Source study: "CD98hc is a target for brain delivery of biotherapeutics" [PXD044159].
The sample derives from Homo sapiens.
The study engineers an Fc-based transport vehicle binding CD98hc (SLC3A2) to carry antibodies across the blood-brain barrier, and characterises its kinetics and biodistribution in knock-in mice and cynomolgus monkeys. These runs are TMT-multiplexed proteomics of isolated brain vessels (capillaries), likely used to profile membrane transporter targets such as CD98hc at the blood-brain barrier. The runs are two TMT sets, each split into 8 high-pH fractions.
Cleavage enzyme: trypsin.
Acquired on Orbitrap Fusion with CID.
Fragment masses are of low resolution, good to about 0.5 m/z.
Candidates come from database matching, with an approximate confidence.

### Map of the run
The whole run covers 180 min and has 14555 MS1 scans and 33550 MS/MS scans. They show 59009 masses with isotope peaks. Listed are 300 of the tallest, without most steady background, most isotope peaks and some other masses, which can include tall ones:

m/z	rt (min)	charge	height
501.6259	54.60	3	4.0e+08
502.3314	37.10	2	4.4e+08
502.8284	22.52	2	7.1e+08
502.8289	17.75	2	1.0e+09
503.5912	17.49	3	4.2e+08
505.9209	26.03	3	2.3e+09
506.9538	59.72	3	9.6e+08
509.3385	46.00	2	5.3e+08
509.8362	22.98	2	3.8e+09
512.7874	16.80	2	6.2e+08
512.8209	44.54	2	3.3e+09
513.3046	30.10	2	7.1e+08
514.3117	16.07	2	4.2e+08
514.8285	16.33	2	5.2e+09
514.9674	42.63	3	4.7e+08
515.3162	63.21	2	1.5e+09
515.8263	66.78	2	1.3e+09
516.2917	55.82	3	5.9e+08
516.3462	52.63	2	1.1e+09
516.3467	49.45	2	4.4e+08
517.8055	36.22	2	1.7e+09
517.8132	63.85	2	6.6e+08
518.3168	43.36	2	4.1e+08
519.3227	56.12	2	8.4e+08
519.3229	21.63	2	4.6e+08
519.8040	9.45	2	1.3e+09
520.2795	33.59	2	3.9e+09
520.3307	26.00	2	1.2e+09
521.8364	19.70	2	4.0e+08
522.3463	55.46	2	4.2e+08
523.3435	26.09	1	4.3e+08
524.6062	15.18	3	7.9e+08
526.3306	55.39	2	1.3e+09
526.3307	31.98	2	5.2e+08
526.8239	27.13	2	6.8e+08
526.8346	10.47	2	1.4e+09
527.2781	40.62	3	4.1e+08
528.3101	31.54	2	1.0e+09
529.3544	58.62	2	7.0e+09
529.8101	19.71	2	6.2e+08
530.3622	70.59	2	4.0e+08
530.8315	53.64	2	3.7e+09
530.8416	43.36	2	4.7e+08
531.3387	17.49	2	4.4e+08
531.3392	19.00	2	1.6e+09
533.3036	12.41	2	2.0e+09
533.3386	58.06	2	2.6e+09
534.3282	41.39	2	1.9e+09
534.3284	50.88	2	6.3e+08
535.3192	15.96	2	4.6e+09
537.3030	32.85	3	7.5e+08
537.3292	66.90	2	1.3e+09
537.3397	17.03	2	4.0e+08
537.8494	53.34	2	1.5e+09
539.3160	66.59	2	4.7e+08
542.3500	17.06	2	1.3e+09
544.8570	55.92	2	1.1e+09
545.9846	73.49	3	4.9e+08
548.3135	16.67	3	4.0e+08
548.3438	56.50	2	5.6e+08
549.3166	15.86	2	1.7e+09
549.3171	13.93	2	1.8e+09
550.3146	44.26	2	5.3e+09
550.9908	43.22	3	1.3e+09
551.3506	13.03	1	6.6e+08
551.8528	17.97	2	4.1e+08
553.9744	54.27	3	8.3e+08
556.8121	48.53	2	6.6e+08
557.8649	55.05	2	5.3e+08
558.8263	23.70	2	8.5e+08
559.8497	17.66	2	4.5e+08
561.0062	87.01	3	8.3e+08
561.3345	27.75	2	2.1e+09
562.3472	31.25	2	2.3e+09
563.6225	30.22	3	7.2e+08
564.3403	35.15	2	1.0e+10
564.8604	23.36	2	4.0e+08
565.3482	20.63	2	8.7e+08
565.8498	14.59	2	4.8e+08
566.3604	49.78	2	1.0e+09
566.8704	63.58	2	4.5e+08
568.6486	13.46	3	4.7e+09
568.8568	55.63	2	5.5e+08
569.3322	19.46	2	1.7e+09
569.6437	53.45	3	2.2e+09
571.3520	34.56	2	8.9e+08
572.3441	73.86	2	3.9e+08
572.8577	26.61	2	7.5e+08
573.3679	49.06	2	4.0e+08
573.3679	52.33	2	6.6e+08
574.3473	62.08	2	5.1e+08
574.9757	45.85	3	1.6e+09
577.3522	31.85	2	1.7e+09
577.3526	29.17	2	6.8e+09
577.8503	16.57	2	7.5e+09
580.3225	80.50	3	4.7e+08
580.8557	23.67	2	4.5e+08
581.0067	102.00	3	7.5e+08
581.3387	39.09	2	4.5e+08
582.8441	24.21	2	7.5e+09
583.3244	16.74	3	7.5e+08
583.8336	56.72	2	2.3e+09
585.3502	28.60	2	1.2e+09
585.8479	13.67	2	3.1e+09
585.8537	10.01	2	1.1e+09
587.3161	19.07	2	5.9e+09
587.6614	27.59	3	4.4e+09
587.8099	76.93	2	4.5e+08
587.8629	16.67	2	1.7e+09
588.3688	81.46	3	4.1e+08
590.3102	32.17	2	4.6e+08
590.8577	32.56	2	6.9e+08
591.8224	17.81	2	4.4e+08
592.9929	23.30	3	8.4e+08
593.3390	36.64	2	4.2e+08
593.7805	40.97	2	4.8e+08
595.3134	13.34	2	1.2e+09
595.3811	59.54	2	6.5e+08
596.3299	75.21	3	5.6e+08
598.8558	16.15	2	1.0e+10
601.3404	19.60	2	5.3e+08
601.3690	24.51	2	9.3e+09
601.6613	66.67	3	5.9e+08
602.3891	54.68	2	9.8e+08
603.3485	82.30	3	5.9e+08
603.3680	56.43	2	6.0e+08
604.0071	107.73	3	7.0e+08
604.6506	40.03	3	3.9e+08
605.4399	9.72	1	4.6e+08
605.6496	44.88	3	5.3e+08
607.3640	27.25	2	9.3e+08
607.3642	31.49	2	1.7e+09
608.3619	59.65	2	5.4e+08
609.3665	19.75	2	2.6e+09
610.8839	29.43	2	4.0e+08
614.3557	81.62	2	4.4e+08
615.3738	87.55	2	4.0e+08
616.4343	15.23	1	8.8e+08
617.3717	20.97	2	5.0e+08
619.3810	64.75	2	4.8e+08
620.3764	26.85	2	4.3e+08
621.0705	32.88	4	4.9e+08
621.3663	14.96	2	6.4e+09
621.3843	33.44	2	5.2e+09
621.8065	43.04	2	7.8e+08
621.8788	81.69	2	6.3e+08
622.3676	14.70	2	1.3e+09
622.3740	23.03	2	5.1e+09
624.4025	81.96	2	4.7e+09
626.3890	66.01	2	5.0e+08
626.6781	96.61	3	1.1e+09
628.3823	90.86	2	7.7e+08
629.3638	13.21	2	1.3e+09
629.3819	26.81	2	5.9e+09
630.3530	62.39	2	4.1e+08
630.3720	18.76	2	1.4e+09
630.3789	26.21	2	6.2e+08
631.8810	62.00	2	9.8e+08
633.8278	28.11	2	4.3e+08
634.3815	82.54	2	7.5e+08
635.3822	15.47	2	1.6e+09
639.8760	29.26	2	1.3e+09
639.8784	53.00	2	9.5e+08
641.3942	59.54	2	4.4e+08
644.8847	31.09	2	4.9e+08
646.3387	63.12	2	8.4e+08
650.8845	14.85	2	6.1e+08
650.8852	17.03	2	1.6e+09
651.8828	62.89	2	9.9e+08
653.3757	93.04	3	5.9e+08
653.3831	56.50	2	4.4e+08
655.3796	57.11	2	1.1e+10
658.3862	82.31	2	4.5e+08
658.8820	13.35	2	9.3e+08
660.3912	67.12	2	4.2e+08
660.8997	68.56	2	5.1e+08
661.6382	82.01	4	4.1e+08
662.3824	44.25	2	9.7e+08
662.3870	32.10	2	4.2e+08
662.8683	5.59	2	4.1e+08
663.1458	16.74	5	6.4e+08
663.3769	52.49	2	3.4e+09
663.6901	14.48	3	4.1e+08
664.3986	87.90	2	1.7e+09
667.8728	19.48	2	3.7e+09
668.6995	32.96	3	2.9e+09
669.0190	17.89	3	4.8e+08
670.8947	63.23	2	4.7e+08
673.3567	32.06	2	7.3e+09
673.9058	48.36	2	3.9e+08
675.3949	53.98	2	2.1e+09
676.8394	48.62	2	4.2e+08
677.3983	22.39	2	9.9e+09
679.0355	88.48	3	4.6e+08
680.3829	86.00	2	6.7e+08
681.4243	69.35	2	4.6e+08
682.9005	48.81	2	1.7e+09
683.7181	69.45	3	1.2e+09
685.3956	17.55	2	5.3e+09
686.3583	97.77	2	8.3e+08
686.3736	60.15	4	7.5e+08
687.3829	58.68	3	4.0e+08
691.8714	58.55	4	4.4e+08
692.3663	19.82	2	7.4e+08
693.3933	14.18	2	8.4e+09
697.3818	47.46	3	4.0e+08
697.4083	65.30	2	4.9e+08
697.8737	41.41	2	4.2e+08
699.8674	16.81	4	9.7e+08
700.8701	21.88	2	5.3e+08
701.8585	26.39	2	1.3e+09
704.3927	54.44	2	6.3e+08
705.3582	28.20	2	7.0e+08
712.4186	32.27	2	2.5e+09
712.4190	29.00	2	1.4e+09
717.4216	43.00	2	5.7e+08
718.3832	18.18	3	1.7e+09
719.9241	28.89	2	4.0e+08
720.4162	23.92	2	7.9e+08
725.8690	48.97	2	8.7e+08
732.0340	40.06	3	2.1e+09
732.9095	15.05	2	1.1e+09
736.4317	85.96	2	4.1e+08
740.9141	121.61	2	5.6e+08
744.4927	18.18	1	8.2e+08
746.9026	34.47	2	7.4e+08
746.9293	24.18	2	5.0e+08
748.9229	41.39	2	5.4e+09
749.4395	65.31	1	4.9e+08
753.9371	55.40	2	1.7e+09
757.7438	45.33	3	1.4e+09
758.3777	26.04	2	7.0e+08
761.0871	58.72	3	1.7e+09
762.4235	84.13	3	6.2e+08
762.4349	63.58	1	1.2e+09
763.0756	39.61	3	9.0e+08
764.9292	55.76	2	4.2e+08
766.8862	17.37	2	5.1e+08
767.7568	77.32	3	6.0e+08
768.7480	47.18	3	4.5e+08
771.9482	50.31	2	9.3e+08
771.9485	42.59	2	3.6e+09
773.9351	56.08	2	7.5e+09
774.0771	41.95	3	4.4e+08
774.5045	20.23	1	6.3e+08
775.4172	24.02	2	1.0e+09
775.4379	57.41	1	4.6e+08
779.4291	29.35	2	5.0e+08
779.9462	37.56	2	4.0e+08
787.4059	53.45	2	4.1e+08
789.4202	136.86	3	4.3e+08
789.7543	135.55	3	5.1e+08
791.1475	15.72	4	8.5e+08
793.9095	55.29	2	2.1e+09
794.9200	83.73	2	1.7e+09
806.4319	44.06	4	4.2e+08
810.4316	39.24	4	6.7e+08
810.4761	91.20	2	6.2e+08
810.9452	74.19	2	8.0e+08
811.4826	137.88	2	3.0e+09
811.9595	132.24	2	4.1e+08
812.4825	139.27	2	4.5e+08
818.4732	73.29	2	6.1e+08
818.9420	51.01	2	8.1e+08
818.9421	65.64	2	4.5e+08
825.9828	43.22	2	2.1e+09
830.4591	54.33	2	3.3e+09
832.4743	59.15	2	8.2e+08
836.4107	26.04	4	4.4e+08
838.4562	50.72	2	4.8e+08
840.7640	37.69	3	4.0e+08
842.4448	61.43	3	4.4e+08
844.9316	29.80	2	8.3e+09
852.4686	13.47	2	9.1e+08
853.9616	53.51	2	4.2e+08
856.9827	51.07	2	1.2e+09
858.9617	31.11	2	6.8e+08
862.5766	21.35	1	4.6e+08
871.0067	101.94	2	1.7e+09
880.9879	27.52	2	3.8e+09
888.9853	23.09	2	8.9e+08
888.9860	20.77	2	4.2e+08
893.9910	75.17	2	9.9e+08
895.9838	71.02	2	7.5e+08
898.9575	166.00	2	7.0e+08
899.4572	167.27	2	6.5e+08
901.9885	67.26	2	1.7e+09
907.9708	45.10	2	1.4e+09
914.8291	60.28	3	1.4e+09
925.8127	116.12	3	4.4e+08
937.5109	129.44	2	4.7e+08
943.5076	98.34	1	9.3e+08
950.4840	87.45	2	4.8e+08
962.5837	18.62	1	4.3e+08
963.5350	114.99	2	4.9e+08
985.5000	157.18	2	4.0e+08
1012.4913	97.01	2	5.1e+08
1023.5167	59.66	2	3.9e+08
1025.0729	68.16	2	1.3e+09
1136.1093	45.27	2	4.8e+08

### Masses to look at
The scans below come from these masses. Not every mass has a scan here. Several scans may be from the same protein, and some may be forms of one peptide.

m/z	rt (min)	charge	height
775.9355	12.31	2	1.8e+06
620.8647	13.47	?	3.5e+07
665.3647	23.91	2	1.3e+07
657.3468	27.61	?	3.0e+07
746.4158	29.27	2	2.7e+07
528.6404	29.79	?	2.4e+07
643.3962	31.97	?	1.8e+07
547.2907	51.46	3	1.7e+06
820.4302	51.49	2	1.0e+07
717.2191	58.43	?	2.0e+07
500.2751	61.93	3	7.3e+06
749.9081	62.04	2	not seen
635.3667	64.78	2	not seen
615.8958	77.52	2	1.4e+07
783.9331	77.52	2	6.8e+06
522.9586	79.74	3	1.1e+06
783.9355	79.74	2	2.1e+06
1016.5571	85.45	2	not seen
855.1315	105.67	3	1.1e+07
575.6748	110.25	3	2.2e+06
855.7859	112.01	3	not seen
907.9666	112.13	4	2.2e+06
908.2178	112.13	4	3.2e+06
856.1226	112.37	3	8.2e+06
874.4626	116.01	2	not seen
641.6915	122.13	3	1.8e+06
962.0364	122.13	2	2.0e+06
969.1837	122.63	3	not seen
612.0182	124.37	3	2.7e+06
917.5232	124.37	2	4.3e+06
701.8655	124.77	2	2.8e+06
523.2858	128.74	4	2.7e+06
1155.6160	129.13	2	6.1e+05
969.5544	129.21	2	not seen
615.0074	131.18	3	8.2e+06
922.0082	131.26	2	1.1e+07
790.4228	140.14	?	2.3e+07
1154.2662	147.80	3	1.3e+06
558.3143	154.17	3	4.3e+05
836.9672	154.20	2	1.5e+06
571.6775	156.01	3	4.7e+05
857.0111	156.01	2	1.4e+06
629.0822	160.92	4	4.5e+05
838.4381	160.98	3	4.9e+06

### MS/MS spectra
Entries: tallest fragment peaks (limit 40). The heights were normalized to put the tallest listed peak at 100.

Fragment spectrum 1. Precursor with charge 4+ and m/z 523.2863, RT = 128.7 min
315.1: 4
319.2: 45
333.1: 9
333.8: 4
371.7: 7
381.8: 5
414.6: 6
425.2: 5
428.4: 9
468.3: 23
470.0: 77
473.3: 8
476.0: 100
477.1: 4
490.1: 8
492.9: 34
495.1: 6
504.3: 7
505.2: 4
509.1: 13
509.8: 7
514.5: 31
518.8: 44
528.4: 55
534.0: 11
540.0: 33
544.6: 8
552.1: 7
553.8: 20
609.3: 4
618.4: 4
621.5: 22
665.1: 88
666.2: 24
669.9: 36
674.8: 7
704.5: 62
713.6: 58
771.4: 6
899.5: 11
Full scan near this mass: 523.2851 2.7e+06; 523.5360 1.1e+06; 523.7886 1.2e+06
Interpretation: DSHDPLPSWAELLRPK[TMT6plex]
How sure: 99%
Lower-ranked matches: none
Protein: Pre-B-cell leukemia transcription factor-interacting protein 1 (PBXIP1, Q96AQ6)
What each peak is:
476.0 y10³⁺
665.1 y9²⁺
713.6 y10²⁺
528.4 y7²⁺
492.9 y6²⁺
621.5 y8²⁺
553.8 b10²⁺
509.1 b9-H2O²⁺
534.0 b5-H2O or b14-H2O³⁺
333.1 b6²⁺
428.4 y5²⁺
544.6 b10-H2O²⁺
473.3 y2
674.8 b12²⁺
552.1 b5
371.7 y4²⁺
425.2 b8²⁺
381.8 b7²⁺
618.4 b11²⁺
609.3 b11-H2O²⁺

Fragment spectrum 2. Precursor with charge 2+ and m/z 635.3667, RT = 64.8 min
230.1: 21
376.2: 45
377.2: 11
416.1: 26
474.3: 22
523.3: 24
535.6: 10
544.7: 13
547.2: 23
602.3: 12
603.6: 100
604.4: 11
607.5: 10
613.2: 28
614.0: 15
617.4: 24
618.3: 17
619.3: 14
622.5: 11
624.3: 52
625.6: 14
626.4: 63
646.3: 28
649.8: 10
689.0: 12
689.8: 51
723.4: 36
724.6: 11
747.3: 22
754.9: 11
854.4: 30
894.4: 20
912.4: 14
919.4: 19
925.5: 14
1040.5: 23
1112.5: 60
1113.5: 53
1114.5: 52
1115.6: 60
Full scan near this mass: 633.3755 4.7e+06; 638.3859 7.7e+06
Interpretation: [TMT6plex]-GEMVTFK[TMT6plex]
How sure: 99%
Lower-ranked matches: none
Protein: Integrin alpha-1 (ITGA1, P56199)
What each peak is:
626.4 p-H2O²⁺
624.3 y3
376.2 y1
723.4 y4
854.4 y5
646.3 b4
416.1 b2
523.3 y2
547.2 b3
747.3 b5
894.4 b6
377.2 y1 M+1

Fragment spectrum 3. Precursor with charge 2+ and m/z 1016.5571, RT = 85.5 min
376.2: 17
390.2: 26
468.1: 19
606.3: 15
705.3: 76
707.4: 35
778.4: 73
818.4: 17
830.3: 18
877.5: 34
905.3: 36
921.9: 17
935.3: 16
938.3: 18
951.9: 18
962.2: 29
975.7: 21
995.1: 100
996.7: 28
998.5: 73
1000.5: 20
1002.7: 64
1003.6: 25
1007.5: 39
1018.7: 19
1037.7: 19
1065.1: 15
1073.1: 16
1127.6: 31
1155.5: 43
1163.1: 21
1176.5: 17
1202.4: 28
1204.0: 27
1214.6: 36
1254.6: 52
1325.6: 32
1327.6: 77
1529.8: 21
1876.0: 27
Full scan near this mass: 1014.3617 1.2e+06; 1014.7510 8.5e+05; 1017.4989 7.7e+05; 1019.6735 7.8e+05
Interpretation: [TMT6plex]-C[Carbamidomethyl]ISDLSLHVATTEK[TMT6plex]
How sure: 99%
Lower-ranked matches: none
Protein: Integrin alpha-1 (ITGA1, P56199)
What each peak is:
1327.6 y10
705.3 b4
778.4 y5
1254.6 b9
1155.5 b8
1007.5 p-H2O²⁺
1214.6 y9
905.3 b6
707.4 y4
877.5 y6
1325.6 b10
1127.6 y8
390.2 b1
1529.8 y12
1000.5 b7-H2O
376.2 y1
818.4 b5
606.3 y3

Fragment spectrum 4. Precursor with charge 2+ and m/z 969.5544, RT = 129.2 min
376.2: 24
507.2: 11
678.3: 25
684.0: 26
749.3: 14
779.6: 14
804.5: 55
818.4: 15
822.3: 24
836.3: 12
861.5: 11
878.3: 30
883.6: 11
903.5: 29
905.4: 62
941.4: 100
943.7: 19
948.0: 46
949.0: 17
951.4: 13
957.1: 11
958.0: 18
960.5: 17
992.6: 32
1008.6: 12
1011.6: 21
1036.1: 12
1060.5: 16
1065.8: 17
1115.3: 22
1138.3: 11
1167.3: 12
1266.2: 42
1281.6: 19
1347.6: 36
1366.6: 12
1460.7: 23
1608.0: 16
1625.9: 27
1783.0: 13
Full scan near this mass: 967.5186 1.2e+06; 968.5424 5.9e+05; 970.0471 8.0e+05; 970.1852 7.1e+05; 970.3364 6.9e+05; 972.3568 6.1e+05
Interpretation: [TMT6plex]-TFLSAELNLEQSK[TMT6plex]
How sure: 99%
Lower-ranked matches: none
Protein: SLIT-ROBO Rho GTPase-activating protein 2 (SRGAP2, O75044) (or a close relative)
What each peak is:
804.5 y12²⁺
1347.6 y10
878.3 b6
678.3 b4
376.2 y1
1460.7 y11
960.5 p-H2O²⁺
1060.5 y7
1608.0 y12
749.3 b5

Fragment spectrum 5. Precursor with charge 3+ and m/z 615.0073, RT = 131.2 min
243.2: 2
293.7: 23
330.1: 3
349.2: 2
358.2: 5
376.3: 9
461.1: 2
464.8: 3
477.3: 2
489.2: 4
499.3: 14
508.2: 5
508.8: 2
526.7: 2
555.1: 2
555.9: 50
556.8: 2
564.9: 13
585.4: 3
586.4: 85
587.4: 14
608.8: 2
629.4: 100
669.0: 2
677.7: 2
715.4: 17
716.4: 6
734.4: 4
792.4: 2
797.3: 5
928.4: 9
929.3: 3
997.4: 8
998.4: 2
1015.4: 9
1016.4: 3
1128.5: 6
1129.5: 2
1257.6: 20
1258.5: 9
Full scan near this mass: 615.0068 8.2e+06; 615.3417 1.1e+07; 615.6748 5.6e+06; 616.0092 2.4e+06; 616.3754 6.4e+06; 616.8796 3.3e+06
Interpretation: [TMT6plex]-FEYQMSLEPIK[TMT6plex]
How sure: 99%
Lower-ranked matches: none
Protein: Integrin alpha-1 (ITGA1, P56199)
What each peak is:
629.4 b8²⁺
586.4 y3
555.9 b7-H2O²⁺
293.7 y3²⁺
1257.6 b8
715.4 y4
587.4 y3 M+1
499.3 b6-H2O²⁺
564.9 b7²⁺
1015.4 b6
1258.5 b8 M+1
928.4 b5
376.3 y1
997.4 b6-H2O
1128.5 b7
716.4 y4 M+1
508.2 b6²⁺
797.3 b4
489.2 y2
464.8 b5²⁺
1016.4 b6 M+1
929.3 b5 M+1
1129.5 b7 M+1
677.7 b9²⁺
349.2 a1

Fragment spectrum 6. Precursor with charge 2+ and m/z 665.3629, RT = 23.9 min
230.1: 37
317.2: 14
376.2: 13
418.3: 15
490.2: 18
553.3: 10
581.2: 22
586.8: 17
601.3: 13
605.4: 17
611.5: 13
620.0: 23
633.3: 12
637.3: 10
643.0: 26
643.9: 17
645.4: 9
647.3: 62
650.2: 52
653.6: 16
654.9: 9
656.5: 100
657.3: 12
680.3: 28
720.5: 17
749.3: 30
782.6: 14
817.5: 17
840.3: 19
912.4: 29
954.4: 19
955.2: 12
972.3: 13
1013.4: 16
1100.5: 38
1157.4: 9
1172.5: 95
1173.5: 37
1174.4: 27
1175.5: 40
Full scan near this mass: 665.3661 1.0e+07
Interpretation: [TMT6plex]-STYVC[Carbamidomethyl]NK[TMT6plex]
How sure: 99%
Lower-ranked matches: none
Protein: Rap guanine nucleotide exchange factor 3 (RAPGEF3, O95398)
What each peak is:
656.5 p-H2O²⁺
650.2 y3
749.3 y4
912.4 y5
680.3 b4
581.2 b3
840.3 b5
954.4 b6
490.2 y2
1013.4 y6
418.3 b2
317.2 b1
376.2 y1
633.3 y3-NH3
955.2 b6 M+1
553.3 a3

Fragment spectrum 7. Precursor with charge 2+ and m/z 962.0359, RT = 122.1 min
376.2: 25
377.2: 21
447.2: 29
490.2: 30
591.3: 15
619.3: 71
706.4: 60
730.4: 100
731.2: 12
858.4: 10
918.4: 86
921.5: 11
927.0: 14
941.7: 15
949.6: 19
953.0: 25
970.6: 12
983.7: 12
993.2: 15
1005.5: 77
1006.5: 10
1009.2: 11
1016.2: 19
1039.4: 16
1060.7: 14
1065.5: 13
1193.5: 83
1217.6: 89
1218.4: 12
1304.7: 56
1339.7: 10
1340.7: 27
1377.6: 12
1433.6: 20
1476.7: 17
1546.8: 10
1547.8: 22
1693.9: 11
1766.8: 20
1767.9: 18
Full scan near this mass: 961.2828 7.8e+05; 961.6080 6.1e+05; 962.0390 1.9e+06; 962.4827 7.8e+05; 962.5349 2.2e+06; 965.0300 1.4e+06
Interpretation: [TMT6plex]-FLESPDFQPSVAK[TMT6plex]
How sure: 99%
Lower-ranked matches: none
Protein: Serine/threonine-protein phosphatase 2A 56 kDa regulatory subunit beta isoform (PPP2R5B, Q15173)
What each peak is:
730.4 y5
1217.6 y9
918.4 b6
1193.5 b8
1005.5 y7
619.3 b3
706.4 b4
1304.7 y10
490.2 b2
447.2 y2
953.0 p-H2O²⁺
376.2 y1
1547.8 b12
1433.6 y11
1476.7 b11
591.3 a3
1065.5 b7
1377.6 b10
731.2 y5 M+1
1546.8 y12
858.4 y6
1006.5 y7 M+1

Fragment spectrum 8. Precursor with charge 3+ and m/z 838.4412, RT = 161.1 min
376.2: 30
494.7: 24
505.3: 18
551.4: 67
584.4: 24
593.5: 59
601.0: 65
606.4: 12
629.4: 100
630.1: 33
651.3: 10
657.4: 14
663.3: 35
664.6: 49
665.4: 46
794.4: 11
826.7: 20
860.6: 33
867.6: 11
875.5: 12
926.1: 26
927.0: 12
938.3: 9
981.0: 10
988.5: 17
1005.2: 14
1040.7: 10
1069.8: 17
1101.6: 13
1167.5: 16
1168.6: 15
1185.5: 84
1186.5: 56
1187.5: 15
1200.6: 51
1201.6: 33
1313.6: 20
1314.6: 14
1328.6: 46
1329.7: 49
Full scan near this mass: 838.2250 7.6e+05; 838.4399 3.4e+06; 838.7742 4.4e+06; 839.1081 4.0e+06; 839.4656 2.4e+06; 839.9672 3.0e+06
Interpretation: [TMT6plex]-DSNTDILLVGAPMYMGTEK[TMT6plex]
How sure: 99%
Lower-ranked matches: none
Protein: Integrin alpha-1 (ITGA1, P56199)
What each peak is:
1185.5 y8
551.4 b8²⁺
601.0 b9²⁺
593.5 y8²⁺
1186.5 y8 M+1
1200.6 b9
664.6 b11²⁺
1328.6 b11
663.3 y4
1201.6 b9 M+1
860.6 b14²⁺
376.2 y1
926.1 b15²⁺
1313.6 y10
505.3 y2
988.5 b7
1069.8 b18²⁺
1167.5 y8-H2O
657.4 y10²⁺
1314.6 y10 M+1
1005.2 b17²⁺
1101.6 b8
875.5 b6
606.4 y3
867.6 y14-H2O²⁺
794.4 y5

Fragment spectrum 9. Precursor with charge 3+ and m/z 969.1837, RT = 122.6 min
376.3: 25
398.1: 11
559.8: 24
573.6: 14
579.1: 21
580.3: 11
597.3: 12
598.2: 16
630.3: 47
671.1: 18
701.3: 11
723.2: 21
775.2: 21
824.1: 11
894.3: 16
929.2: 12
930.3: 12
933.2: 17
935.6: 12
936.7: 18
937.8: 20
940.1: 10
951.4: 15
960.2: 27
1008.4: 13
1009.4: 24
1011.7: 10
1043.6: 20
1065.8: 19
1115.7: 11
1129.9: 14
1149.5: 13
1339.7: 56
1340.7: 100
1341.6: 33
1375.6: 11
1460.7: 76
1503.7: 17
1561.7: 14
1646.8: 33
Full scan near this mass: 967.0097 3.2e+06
Interpretation: [TMT6plex]-TTITEPHHIWPTLTDEEWIK[TMT6plex]
How sure: 99%
Lower-ranked matches: none
Protein: Pre-mRNA-processing-splicing factor 8 (PRPF8, Q6P2Q9)
What each peak is:
1460.7 y10
630.3 b9²⁺
1646.8 y11
376.3 y1
1009.4 b7
723.2 b10²⁺
775.2 b5
1065.8 y15²⁺
573.6 b8²⁺
1149.5 y7
824.1 y11²⁺
701.3 b16³⁺
940.1 y13-H2O²⁺

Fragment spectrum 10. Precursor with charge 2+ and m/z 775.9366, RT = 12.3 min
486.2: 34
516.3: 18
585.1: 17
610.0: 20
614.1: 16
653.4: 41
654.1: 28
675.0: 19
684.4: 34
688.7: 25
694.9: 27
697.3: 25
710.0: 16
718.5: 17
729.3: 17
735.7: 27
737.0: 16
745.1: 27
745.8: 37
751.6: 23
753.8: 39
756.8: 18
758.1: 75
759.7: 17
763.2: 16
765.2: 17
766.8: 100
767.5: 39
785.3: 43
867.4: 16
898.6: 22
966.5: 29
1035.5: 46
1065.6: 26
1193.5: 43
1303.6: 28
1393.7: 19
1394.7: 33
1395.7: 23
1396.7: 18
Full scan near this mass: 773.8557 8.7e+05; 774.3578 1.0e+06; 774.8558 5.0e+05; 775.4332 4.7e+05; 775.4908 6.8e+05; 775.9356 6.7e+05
Interpretation: [TMT6plex]-QGTHITVVSHSR
How sure: 99%
Lower-ranked matches: none
Protein: Pyruvate dehydrogenase E1 component subunit beta, mitochondrial (PDHB, P11177)
What each peak is:
766.8 p-H2O²⁺
1035.5 y9
785.3 y7
1193.5 y11
653.4 b4
684.4 y6
486.2 y4
966.5 b7
1065.6 b8
898.6 y8
516.3 b3
585.1 y5
867.4 b6

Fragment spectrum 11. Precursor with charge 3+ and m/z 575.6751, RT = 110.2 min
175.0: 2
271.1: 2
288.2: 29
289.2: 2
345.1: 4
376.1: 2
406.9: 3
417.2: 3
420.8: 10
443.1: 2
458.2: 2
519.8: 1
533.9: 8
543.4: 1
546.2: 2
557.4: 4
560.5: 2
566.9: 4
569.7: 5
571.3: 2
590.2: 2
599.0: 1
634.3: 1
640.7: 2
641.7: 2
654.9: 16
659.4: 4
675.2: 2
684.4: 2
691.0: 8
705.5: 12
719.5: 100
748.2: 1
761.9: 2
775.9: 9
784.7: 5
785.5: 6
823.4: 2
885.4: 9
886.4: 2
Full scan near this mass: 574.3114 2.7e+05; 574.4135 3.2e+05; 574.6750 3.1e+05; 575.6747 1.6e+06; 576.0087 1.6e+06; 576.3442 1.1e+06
Interpretation: [TMT6plex]-DILLRPELEELR
How sure: 99%
Lower-ranked matches: none
Protein: NADH-cytochrome b5 reductase 3 (CYB5R3, P00387)
What each peak is:
719.5 b10²⁺
288.2 y2
654.9 b9²⁺
420.8 b5²⁺
885.4 y7
775.9 b11²⁺
691.0 y11²⁺
533.9 b7²⁺
659.4 y5
345.1 b1
417.2 y3
571.3 b3
458.2 b2
271.1 y2-NH3
684.4 b4
886.4 y7 M+1

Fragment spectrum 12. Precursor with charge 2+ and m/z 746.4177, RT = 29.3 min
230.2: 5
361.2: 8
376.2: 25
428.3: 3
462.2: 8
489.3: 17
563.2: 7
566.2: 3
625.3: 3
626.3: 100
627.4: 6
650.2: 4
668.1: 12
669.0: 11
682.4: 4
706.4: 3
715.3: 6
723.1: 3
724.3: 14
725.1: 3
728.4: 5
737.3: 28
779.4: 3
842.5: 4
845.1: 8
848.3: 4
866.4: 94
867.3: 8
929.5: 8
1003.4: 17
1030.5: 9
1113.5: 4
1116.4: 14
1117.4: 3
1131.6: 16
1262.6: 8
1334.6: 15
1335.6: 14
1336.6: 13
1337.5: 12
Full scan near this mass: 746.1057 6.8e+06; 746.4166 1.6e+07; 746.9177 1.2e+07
Interpretation: [TMT6plex]-MTTSTDHLK[TMT6plex]
How sure: 99%
Lower-ranked matches: none
Protein: Integrin alpha-1 (ITGA1, P56199)
What each peak is:
626.3 y3
866.4 b6
737.3 p-H2O²⁺
376.2 y1
1003.4 b7
489.3 y2
1131.6 y8
1116.4 b8
724.3 y4-NH3
1030.5 y7
867.3 b6 M+1
361.2 b1
462.2 b2
929.5 y6
563.2 b3
627.4 y3 M+1
842.5 y5
848.3 b6-H2O
650.2 b4
1113.5 y8-H2O
725.1 y4-NH3 M+1
566.2 y8²⁺
1117.4 b8 M+1

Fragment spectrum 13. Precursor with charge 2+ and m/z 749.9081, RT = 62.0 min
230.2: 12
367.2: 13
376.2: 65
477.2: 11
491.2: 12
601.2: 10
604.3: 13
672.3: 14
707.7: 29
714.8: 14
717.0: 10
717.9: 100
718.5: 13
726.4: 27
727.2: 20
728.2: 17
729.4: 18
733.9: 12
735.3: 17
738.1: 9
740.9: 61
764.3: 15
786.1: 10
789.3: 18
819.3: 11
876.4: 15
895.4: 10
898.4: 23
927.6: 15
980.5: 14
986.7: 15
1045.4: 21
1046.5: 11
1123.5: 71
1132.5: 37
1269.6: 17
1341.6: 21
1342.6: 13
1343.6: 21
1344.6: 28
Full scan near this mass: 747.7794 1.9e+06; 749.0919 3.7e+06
Interpretation: [TMT6plex]-HSFYMLDK[TMT6plex]
How sure: 99%
Lower-ranked matches: none
Protein: Integrin alpha-1 (ITGA1, P56199)
What each peak is:
1123.5 b7
376.2 y1
740.9 p-H2O²⁺
1132.5 y7
898.4 y5
1045.4 y6
735.3 y4
764.3 b4
980.5 a6
367.2 b1
604.3 y3
491.2 y2
1046.5 y6 M+1
601.2 b3
895.4 b5

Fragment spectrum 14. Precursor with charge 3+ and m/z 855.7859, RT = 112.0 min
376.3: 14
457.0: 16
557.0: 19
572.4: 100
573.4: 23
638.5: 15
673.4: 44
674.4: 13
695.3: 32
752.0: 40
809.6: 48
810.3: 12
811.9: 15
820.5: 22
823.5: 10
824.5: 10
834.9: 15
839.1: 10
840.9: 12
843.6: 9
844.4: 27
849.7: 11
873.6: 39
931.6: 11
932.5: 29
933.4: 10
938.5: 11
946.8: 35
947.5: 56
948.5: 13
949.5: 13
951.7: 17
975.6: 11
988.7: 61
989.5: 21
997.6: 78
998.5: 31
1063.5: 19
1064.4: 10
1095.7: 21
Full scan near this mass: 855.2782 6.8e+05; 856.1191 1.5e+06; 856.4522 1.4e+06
Interpretation: [TMT6plex]-EGAAHAFAQYNLDQFTPVK[TMT6plex]
How sure: 99%
Lower-ranked matches: none
Protein: F-actin-capping protein subunit alpha-2 (CAPZA2, P47755)
What each peak is:
572.4 y3
997.6 b16²⁺
947.5 b15²⁺
809.6 b13²⁺
673.4 y4
752.0 b12²⁺
873.6 b14²⁺
695.3 b5 or b11²⁺
573.4 y3 M+1
820.5 y5
1063.5 y7
557.0 b9²⁺
638.5 b10²⁺
376.3 y1
674.4 y4 M+1
948.5 y6
849.7 p-H2O³⁺
1064.4 y7 M+1

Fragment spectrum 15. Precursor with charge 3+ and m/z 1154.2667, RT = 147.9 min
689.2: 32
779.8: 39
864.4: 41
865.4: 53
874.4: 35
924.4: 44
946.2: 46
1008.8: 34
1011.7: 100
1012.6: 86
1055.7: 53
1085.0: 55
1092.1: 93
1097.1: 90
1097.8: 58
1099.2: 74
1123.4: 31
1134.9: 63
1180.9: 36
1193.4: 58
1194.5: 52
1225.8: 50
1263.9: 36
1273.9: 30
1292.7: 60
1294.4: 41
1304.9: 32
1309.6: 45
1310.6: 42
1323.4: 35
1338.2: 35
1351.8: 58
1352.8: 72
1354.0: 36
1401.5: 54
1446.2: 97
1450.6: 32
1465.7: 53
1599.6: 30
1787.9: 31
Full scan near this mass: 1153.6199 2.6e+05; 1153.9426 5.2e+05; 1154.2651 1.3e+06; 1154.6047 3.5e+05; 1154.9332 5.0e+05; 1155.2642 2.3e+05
Interpretation: [TMT6plex]-C[Carbamidomethyl]IGEGQFGDVHQ[Deamidated]GIYMSPENPALAVAIK[TMT6plex]
How sure: 45%
Lower-ranked matches: [TMT6plex]-C[Carbamidomethyl]IGEGQFGDVHQGIYMSPEN[Deamidated]PALAVAIK[TMT6plex], probability 25%; [TMT6plex]-C[Carbamidomethyl]IGEGQFGDVHQGIYMSPENPALAVAIK[TMT6plex] at M+1, probability 10%
Protein: Focal adhesion kinase 1 (PTK2, Q05397), if the peptide is right
What each peak is (best match):
1011.7 y8
1134.9 y19²⁺
1292.7 b10
1193.4 b9
1351.8 y11
1085.0 y18²⁺
1401.5 b24²⁺
1055.7 b17²⁺
865.4 b14²⁺
1194.5 b9 M+1
1225.8 b20²⁺
1309.6 b22²⁺
1294.4 y22²⁺
874.4 b6
689.2 b4
1273.9 b21²⁺

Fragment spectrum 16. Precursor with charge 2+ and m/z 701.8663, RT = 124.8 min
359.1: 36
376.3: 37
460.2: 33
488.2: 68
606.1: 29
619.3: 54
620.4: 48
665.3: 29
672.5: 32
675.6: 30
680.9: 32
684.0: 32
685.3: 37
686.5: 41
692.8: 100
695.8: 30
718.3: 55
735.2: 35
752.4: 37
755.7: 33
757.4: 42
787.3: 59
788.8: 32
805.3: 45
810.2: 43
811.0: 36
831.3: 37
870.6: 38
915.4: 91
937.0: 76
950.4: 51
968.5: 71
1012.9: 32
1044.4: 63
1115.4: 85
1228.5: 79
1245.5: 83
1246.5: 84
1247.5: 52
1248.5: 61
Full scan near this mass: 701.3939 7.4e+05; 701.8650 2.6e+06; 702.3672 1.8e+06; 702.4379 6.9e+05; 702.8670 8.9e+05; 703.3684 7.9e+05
Interpretation: [TMT6plex]-EEMVSYFLR
How sure: 99%
Lower-ranked matches: none
Protein: RAS guanyl-releasing protein 2 (RASGRP2, Q7LDG7)
What each peak is:
692.8 p-H2O²⁺
915.4 y7
1115.4 b7
1228.5 b8
968.5 b6
488.2 b2
1044.4 y8
718.3 b4
619.3 b3
950.4 b6-H2O
805.3 b5
685.3 y5
359.1 b1
460.2 a2

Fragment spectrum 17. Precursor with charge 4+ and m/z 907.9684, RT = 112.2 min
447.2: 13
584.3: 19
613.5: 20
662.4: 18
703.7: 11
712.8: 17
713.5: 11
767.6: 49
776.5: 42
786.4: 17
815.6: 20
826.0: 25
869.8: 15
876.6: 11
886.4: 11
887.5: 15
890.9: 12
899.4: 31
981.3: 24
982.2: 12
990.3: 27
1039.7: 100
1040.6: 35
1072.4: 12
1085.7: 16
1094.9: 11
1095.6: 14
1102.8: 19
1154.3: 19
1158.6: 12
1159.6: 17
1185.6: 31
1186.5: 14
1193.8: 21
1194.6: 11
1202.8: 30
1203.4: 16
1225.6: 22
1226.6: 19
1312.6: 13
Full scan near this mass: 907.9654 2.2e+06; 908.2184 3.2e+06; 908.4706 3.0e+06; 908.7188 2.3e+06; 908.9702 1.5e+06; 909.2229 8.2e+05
Interpretation: [TMT6plex]-EMEPLGWIHTQPNESPQLSPQDVTTHAK[TMT6plex]
How sure: 99%
Lower-ranked matches: none
Protein: Pre-mRNA-processing-splicing factor 8 (PRPF8, Q6P2Q9)
What each peak is:
1039.7 y17²⁺
776.5 b11²⁺
1185.6 b8
1202.8 b19²⁺
990.3 b15²⁺
826.0 y13²⁺
1225.6 y9
613.5 y9²⁺
815.6 y20³⁺
1226.6 y9 M+1
1102.8 b17²⁺
1154.3 y19²⁺
584.3 y3
786.4 y5
1159.6 b18²⁺
869.8 y14²⁺
1186.5 b8 M+1
447.2 y2
1312.6 y10
1072.4 b7
713.5 y11²⁺
886.4 b6

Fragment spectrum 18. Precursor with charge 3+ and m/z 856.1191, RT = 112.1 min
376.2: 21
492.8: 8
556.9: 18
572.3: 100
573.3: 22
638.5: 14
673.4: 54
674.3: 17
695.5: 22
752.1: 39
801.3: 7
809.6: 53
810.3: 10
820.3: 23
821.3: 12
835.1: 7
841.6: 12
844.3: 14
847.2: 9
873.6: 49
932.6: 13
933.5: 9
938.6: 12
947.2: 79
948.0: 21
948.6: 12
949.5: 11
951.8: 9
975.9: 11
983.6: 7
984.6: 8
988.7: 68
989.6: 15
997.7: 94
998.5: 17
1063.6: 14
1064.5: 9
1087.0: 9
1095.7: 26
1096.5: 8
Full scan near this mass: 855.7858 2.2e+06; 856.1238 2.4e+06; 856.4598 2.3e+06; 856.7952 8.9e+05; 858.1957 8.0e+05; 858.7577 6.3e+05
Interpretation: [TMT6plex]-EGAAHAFAQYNLDQFTPVK[TMT6plex] at M+1
How sure: 70%
Lower-ranked matches: [TMT6plex]-EGAAHAFAQYN[Deamidated]LDQFTPVK[TMT6plex], probability 10%
Protein: F-actin-capping protein subunit alpha-2 (CAPZA2, P47755), if the peptide is right
What each peak is (best match):
572.3 y3
997.7 b16²⁺
947.2 b15²⁺
988.7 b16-H2O²⁺
673.4 y4
809.6 b13²⁺
873.6 b14²⁺
752.1 b12²⁺
1095.7 b18²⁺
820.3 y5
695.5 b11²⁺
573.3 y3 M+1
376.2 y1
556.9 b9²⁺
674.3 y4 M+1
638.5 b10²⁺
1063.6 y7
821.3 y5 M+1
948.6 y6
1087.0 b18-NH3²⁺ or b18-H2O²⁺
1064.5 y7 M+1
492.8 b8²⁺
984.6 b8

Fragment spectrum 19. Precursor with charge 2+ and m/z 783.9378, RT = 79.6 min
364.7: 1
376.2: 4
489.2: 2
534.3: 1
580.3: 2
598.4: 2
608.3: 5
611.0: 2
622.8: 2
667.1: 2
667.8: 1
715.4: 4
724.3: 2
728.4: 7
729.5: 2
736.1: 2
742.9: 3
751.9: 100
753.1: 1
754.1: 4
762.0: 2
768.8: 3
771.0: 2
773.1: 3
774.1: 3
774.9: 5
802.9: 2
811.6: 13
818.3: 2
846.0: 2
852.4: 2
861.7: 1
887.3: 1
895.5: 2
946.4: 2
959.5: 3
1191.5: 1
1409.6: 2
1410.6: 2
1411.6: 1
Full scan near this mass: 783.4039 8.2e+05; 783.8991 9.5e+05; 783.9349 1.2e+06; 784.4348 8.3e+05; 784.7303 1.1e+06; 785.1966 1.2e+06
Interpretation: [TMT6plex]-SGSFPM[Oxidation]PELK[TMT6plex]
How sure: 90%
Lower-ranked matches: none
Protein: Integrin alpha-1 (ITGA1, P56199)
What each peak is:
774.9 p-H2O²⁺
608.3 b4
376.2 y1
715.4 y4
959.5 y6
852.4 b6

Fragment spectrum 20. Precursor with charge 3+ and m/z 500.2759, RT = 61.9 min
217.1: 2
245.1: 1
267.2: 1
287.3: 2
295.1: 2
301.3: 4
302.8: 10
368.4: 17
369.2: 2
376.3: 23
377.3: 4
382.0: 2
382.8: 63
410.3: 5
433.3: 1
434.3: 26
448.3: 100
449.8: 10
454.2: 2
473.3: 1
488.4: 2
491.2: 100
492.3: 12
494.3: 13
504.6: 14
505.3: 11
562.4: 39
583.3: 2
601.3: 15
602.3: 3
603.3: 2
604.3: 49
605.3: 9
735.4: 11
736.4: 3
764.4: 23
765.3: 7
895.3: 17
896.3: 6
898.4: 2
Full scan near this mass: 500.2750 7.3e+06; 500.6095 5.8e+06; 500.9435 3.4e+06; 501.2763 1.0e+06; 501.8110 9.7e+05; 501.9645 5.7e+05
Same neutral mass as scan 13, in a different charge state and at about the same time. The peaks in common include scan 13's b3, b4, b5, y1, y2, y3, y4 and y5.
Interpretation: [TMT6plex]-HSFYMLDK[TMT6plex]
How sure: 99%
Lower-ranked matches: none
Protein: Integrin alpha-1 (ITGA1, P56199)
What each peak is:
448.3 b5²⁺
491.2 y2
382.8 b4²⁺
604.3 y3
562.4 b7²⁺
376.3 y1
764.4 b4
895.3 b5
368.4 y4²⁺
601.3 b3
504.6 b6²⁺
494.3 p-H2O³⁺
492.3 y2 M+1
735.4 y4
302.8 y3²⁺
449.8 y5²⁺
605.3 y3 M+1
765.3 b4 M+1
896.3 b5 M+1
377.3 y1 M+1
301.3 b3²⁺
602.3 b3 M+1
736.4 y4 M+1
898.4 y5
454.2 b2

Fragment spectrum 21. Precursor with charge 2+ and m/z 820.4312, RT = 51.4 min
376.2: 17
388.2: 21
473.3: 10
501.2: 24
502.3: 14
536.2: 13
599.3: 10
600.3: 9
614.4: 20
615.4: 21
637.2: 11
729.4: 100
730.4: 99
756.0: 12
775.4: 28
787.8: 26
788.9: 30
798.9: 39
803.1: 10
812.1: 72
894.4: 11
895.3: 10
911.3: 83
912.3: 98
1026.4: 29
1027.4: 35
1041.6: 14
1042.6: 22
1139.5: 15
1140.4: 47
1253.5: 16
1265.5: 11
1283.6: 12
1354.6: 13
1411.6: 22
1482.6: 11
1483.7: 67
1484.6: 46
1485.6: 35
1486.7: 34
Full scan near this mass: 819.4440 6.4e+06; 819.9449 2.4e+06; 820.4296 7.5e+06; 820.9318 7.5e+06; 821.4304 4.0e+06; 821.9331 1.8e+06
Interpretation: [TMT6plex]-GTILDC[Carbamidomethyl]NTC[Carbamidomethyl]K[TMT6plex]
How sure: 99%
Lower-ranked matches: none
Protein: Integrin alpha-1 (ITGA1, P56199)
What each peak is:
729.4 b5
911.3 y5
1026.4 y6
501.2 b3
388.2 b2
614.4 b4
376.2 y1
1139.5 y7
536.2 y2
637.2 y3
894.4 y5-NH3
473.3 a3

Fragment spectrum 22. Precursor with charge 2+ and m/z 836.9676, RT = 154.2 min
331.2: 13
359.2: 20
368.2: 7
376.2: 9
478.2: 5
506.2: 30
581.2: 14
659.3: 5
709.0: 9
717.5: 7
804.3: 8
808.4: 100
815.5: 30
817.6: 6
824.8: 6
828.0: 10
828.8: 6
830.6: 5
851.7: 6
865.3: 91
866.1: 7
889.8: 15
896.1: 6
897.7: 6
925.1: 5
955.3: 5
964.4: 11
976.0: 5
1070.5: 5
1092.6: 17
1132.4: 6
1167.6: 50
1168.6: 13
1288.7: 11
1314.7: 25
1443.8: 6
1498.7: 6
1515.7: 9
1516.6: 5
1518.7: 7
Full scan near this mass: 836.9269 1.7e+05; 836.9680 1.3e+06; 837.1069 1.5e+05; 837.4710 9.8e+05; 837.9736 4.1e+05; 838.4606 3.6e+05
Interpretation: [TMT6plex]-EFPFDVQPVPLR
How sure: 99%
Lower-ranked matches: none
Protein: Axin interactor, dorsalization-associated protein (AIDA, Q96BJ3)
What each peak is:
808.4 y7
865.3 b5
1167.6 y10
506.2 b2
1314.7 y11
359.2 b1
1092.6 b7
581.2 y5
1168.6 y10 M+1
331.2 a1
1288.7 b9
964.4 b6
828.0 p-H2O²⁺
368.2 y3-NH3
866.1 b5 M+1
1498.7 b11
478.2 a2
1070.5 y9

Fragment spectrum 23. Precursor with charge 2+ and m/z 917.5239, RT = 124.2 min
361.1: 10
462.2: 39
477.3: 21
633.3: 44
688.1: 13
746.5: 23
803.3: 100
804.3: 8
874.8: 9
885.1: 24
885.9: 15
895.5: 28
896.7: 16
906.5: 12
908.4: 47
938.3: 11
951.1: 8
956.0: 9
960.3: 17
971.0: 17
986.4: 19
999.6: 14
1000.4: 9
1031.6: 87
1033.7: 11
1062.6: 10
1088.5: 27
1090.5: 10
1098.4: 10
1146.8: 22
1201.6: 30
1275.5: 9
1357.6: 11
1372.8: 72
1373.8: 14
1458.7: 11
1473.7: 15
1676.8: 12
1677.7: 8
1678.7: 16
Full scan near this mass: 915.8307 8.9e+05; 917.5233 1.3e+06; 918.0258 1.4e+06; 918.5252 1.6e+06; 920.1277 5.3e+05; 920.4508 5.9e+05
Interpretation: [TMT6plex]-MTPEDLTAIGVTK[TMT6plex]
How sure: 99%
Lower-ranked matches: none
Protein: Caskin-1 (CASKIN1, Q8WXD9) (or a close relative)
What each peak is:
803.3 b5
1031.6 y8
1372.8 y11
908.4 p-H2O²⁺
633.3 y4
462.2 b2
1201.6 b9
1088.5 b8
746.5 y5
1146.8 y9
477.3 y2
1473.7 y12
1373.8 y11 M+1
1357.6 b11
1458.7 b12
361.1 b1
804.3 b5 M+1

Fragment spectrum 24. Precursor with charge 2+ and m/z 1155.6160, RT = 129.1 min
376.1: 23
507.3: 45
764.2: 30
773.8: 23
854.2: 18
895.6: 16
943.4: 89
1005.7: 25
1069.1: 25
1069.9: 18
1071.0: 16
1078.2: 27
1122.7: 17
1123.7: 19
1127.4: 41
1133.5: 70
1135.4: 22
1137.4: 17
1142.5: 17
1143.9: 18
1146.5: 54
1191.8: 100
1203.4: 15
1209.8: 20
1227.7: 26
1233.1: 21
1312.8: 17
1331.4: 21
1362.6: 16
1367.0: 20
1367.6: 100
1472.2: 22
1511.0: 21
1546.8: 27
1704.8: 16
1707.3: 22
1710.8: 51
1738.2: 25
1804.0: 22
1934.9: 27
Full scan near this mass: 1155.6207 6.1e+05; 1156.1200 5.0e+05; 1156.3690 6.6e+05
Interpretation: [TMT6plex]-TIRPMDMETIEASVMK[TMT6plex]
How sure: 90%
Lower-ranked matches: none
Protein: Pyruvate dehydrogenase E1 component subunit beta, mitochondrial (PDHB, P11177)
What each peak is:
1367.6 y10
943.4 b6
1146.5 p-H2O²⁺
1710.8 y13
507.3 y2
764.2 y5
1934.9 b15
1546.8 b11
773.8 b11²⁺
376.1 y1
1804.0 b14
1704.8 b13
1203.4 b8

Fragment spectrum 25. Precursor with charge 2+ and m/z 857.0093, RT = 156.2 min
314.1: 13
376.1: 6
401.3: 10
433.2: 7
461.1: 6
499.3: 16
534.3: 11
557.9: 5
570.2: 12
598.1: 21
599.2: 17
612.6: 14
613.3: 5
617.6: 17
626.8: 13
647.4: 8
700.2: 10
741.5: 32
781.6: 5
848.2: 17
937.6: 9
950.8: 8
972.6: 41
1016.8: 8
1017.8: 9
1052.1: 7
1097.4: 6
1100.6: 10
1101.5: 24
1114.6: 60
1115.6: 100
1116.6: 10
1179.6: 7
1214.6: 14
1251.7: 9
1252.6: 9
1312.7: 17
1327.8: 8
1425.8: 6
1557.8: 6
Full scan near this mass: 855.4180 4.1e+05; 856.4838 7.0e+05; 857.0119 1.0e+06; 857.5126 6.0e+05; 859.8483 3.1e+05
Interpretation: [TMT6plex]-GVLIEPVYPDIIR
How sure: 99%
Lower-ranked matches: none
Protein: Serine/threonine-protein phosphatase 2A 56 kDa regulatory subunit beta isoform (PPP2R5B, Q15173)
What each peak is:
972.6 y8
741.5 b5
1101.5 y9
1312.7 b10
848.2 p-H2O²⁺
499.3 b3
1214.6 y10
612.6 b4
401.3 y3
1100.6 b8
937.6 b7
1327.8 y11
1179.6 b9-H2O
1425.8 b11
613.3 y5

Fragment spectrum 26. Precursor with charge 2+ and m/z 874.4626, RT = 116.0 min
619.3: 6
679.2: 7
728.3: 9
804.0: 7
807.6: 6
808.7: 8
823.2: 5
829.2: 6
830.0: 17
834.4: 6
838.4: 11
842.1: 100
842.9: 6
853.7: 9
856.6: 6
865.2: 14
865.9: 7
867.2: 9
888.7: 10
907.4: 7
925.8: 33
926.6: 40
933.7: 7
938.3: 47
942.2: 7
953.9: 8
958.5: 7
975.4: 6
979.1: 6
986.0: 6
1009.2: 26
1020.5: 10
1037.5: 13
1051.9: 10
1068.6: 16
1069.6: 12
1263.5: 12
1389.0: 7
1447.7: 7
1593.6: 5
Interpretation: [TMT6plex]-AALNELVEC[Carbamidomethyl]VGSTR
How sure: 90%
Lower-ranked matches: none
Protein: Serine/threonine-protein phosphatase 2A 56 kDa regulatory subunit beta isoform (PPP2R5B, Q15173)
What each peak is:
865.2 p-H2O²⁺
1263.5 y11
1020.5 y9
728.3 b5
907.4 y8
1447.7 y13
679.2 y6

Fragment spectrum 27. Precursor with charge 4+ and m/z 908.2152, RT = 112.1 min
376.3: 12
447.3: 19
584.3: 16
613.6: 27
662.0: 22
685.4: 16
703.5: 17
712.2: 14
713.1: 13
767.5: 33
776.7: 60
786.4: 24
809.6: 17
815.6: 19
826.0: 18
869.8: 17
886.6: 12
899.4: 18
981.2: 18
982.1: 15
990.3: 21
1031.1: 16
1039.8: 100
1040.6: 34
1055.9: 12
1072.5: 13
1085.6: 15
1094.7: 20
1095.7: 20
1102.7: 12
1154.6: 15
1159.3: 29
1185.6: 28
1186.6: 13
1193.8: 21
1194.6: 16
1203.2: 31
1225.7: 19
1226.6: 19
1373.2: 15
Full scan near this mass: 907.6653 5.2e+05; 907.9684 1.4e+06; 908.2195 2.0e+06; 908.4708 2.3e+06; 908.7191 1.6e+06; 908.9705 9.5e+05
Interpretation: [TMT6plex]-EMEPLGWIHTQ[Deamidated]PNESPQLSPQDVTTHAK[TMT6plex]
How sure: 35%
Lower-ranked matches: [TMT6plex]-EMEPLGWIHTQPN[Deamidated]ESPQLSPQDVTTHAK[TMT6plex], probability 25%; [TMT6plex]-EMEPLGWIHTQPNESPQLSPQDVTTHAK[TMT6plex] at M+1, probability 15%; [TMT6plex]-EMEPLGWIHTQPNESPQ[Deamidated]LSPQDVTTHAK[TMT6plex], probability 10%
Protein: Pre-mRNA-processing-splicing factor 8 (PRPF8, Q6P2Q9)
What each peak is (best match):
1039.8 y17²⁺
776.7 b11²⁺
1203.2 b19²⁺
1185.6 b8
613.6 y9²⁺
786.4 y5
662.0 b9²⁺
1225.7 y9
1226.6 y9 M+1
447.3 y2
869.8 y14²⁺
685.4 y4
584.3 y3
1154.6 y19²⁺
1072.5 b7
1186.6 b8 M+1
886.6 b6
376.3 y1

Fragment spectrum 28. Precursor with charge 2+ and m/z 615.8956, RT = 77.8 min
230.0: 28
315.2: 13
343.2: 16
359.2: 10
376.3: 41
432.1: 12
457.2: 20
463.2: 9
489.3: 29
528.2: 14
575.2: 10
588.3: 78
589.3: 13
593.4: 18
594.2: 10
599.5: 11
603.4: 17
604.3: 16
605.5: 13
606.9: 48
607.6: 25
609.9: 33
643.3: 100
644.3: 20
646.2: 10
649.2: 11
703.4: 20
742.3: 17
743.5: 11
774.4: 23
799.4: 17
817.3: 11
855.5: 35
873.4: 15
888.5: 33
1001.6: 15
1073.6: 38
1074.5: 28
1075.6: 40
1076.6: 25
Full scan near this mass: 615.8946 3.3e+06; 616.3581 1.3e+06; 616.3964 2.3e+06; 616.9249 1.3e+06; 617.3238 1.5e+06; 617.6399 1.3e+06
Interpretation: [TMT6plex]-LNADVLK[TMT6plex]
How sure: 99%
Lower-ranked matches: none
Protein: GTPase-activating protein and VPS9 domain-containing protein 1 (GAPVD1, Q14C86)
What each peak is:
643.3 b4
588.3 y3
606.9 p-H2O²⁺
376.3 y1
855.5 b6
888.5 y6
489.3 y2
774.4 y5
703.4 y4
644.3 b4 M+1
457.2 b2
742.3 b5
343.2 b1
528.2 b3
589.3 y3 M+1
315.2 a1
359.2 y1-NH3

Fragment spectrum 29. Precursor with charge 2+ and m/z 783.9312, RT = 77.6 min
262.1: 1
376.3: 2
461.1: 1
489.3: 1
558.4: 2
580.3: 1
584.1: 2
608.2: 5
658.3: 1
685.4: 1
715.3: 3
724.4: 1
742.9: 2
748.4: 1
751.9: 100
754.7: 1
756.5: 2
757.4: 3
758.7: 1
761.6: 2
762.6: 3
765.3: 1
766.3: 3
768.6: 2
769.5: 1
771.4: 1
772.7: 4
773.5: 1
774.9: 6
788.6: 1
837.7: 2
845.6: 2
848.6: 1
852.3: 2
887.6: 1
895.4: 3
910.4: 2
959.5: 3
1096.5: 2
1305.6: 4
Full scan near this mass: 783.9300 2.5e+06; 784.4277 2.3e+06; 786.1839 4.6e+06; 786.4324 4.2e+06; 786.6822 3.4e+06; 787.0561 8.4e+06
The same precursor as scan 19, but 2 min earlier. The peaks in common include scan 19's b4, y4 and y6.
Interpretation: [TMT6plex]-SGSFPM[Oxidation]PELK[TMT6plex]
How sure: 90%
Lower-ranked matches: none
Protein: Integrin alpha-1 (ITGA1, P56199)
What each peak is:
774.9 p-H2O²⁺
608.2 b4
959.5 y6
715.3 y4

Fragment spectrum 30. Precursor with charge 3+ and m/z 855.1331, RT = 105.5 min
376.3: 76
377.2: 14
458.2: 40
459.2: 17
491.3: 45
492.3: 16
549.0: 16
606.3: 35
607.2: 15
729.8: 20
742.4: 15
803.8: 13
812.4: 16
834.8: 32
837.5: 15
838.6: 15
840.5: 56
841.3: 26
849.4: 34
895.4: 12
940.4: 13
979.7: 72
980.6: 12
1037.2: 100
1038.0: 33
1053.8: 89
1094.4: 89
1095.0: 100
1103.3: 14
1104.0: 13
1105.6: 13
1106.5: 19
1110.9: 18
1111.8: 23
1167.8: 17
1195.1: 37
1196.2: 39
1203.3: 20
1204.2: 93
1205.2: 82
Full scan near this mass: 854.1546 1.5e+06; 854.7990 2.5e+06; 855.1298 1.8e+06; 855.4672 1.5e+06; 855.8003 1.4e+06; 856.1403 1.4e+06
Interpretation: [TMT6plex]-IDGNLVVRPYTPISSDDDK[TMT6plex] at M+1
How sure: 55%
Lower-ranked matches: [TMT6plex]-IDGNLVVR[Deamidated]PYTPISSDDDK[TMT6plex], probability 5%
Protein: NADH-cytochrome b5 reductase 3 (CYB5R3, P00387), if the peptide is right
What each peak is (best match):
1094.4 b18²⁺
376.3 y1
491.3 y2
458.2 b2
606.3 y3
834.8 b13²⁺
729.8 b11²⁺
1110.9 y18²⁺
549.0 b8²⁺
492.3 y2 M+1
812.4 y12²⁺
607.2 y3 M+1
742.4 b5
377.2 y1 M+1
1105.6 y8
940.4 b7
895.4 y6

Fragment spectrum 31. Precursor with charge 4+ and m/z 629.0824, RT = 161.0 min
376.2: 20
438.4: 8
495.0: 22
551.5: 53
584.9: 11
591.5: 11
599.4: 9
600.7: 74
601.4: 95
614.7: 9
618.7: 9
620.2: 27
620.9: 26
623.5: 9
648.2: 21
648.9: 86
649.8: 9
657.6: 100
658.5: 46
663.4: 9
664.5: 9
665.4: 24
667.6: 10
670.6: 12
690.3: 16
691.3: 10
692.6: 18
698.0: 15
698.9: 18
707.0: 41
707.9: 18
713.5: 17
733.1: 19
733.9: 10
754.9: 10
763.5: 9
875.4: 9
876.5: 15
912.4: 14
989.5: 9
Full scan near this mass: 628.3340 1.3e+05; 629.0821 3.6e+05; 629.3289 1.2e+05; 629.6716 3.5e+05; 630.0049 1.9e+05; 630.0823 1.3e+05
The same neutral mass as scan 8, in a different charge state and at about the same time. Recurring here: that scan's b6, b8²⁺, b9²⁺, y1, y4 and y10²⁺.
Interpretation: [TMT6plex]-DSNTDILLVGAPMYMGTEK[TMT6plex]
How sure: 90%
Lower-ranked matches: none
Protein: Integrin alpha-1 (ITGA1, P56199)
What each peak is:
657.6 y10²⁺
600.7 b9²⁺
551.5 b8²⁺
707.0 y11²⁺
376.2 y1
713.5 b12²⁺
876.5 y14²⁺
663.4 y4
875.4 b6
763.5 y12²⁺

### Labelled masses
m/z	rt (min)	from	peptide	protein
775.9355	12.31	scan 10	[TMT6plex]-QGTHITVVSHSR	PDHB
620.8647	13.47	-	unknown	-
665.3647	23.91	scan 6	[TMT6plex]-STYVC[Carbamidomethyl]NK[TMT6plex]	RAPGEF3
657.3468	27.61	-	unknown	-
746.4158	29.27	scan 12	[TMT6plex]-MTTSTDHLK[TMT6plex]	ITGA1
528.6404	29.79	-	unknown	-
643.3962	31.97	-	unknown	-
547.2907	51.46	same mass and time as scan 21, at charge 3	[TMT6plex]-GTILDC[Carbamidomethyl]NTC[Carbamidomethyl]K[TMT6plex]	ITGA1
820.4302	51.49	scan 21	[TMT6plex]-GTILDC[Carbamidomethyl]NTC[Carbamidomethyl]K[TMT6plex]	ITGA1
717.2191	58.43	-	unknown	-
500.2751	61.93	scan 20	[TMT6plex]-HSFYMLDK[TMT6plex]	ITGA1
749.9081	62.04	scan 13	[TMT6plex]-HSFYMLDK[TMT6plex]	ITGA1
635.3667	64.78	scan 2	[TMT6plex]-GEMVTFK[TMT6plex]	ITGA1
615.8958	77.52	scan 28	[TMT6plex]-LNADVLK[TMT6plex]	GAPVD1
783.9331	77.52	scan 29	[TMT6plex]-SGSFPM[Oxidation]PELK[TMT6plex]	ITGA1
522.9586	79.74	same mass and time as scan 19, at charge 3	[TMT6plex]-SGSFPM[Oxidation]PELK[TMT6plex]	ITGA1
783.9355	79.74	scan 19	[TMT6plex]-SGSFPM[Oxidation]PELK[TMT6plex]	ITGA1
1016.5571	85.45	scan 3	[TMT6plex]-C[Carbamidomethyl]ISDLSLHVATTEK[TMT6plex]	ITGA1
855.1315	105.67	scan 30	[TMT6plex]-IDGNLVVRPYTPISSDDDK[TMT6plex] at M+1 (uncertain)	CYB5R3, if the peptide is right
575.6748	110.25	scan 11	[TMT6plex]-DILLRPELEELR	CYB5R3
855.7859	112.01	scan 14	[TMT6plex]-EGAAHAFAQYNLDQFTPVK[TMT6plex]	CAPZA2
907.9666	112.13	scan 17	[TMT6plex]-EMEPLGWIHTQPNESPQLSPQDVTTHAK[TMT6plex]	PRPF8
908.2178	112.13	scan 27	[TMT6plex]-EMEPLGWIHTQ[Deamidated]PNESPQLSPQDVTTHAK[TMT6plex] (modification uncertain)	PRPF8
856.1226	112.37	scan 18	[TMT6plex]-EGAAHAFAQYNLDQFTPVK[TMT6plex] at M+1 (uncertain)	CAPZA2, if the peptide is right
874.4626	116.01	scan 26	[TMT6plex]-AALNELVEC[Carbamidomethyl]VGSTR	PPP2R5B
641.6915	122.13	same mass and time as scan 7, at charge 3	[TMT6plex]-FLESPDFQPSVAK[TMT6plex]	PPP2R5B
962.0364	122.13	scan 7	[TMT6plex]-FLESPDFQPSVAK[TMT6plex]	PPP2R5B
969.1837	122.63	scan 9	[TMT6plex]-TTITEPHHIWPTLTDEEWIK[TMT6plex]	PRPF8
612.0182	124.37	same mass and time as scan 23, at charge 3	[TMT6plex]-MTPEDLTAIGVTK[TMT6plex]	CASKIN1 (or a close relative)
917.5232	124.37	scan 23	[TMT6plex]-MTPEDLTAIGVTK[TMT6plex]	CASKIN1 (or a close relative)
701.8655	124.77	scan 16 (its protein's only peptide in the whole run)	[TMT6plex]-EEMVSYFLR	RASGRP2 (rests on one peptide)
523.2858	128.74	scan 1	DSHDPLPSWAELLRPK[TMT6plex]	PBXIP1
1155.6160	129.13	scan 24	[TMT6plex]-TIRPMDMETIEASVMK[TMT6plex]	PDHB
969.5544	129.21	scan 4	[TMT6plex]-TFLSAELNLEQSK[TMT6plex]	SRGAP2 (or a close relative)
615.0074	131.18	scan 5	[TMT6plex]-FEYQMSLEPIK[TMT6plex]	ITGA1
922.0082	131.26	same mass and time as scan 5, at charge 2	[TMT6plex]-FEYQMSLEPIK[TMT6plex]	ITGA1
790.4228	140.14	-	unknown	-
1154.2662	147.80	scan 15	[TMT6plex]-C[Carbamidomethyl]IGEGQFGDVHQ[Deamidated]GIYMSPENPALAVAIK[TMT6plex] (only a guess)	PTK2, if the peptide is right
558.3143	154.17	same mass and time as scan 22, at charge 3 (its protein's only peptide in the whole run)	[TMT6plex]-EFPFDVQPVPLR	AIDA (rests on one peptide)
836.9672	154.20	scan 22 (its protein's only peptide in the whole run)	[TMT6plex]-EFPFDVQPVPLR	AIDA (rests on one peptide)
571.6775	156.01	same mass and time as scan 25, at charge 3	[TMT6plex]-GVLIEPVYPDIIR	PPP2R5B
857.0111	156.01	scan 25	[TMT6plex]-GVLIEPVYPDIIR	PPP2R5B
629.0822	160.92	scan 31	[TMT6plex]-DSNTDILLVGAPMYMGTEK[TMT6plex]	ITGA1
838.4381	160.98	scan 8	[TMT6plex]-DSNTDILLVGAPMYMGTEK[TMT6plex]	ITGA1

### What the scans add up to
- Scans 2, 3, 5, 8, 12, 13, 19, 20, 21, 29 and 31: 8 peptides of Integrin alpha-1 (ITGA1, P56199). These scans cover residues 502-520, 536-546, 759-766, 814-827, 896-902, 992-1001, 1047-1055 and 1057-1066 of its 1179 residues.
- Scans 7, 25 and 26: 3 peptides of Serine/threonine-protein phosphatase 2A 56 kDa regulatory subunit beta isoform (PPP2R5B, Q15173). These scans cover residues 105-131 and 175-187 of its 497 residues.
- Scans 9, 17 and 27: 2 peptides of Pre-mRNA-processing-splicing factor 8 (PRPF8, Q6P2Q9). These scans cover residues 1959-1978 and 2171-2198 of its 2335 residues.
- Scans 10 and 24: 2 peptides of Pyruvate dehydrogenase E1 component subunit beta, mitochondrial (PDHB, P11177). These scans cover residues 233-244 and 270-285 of its 359 residues.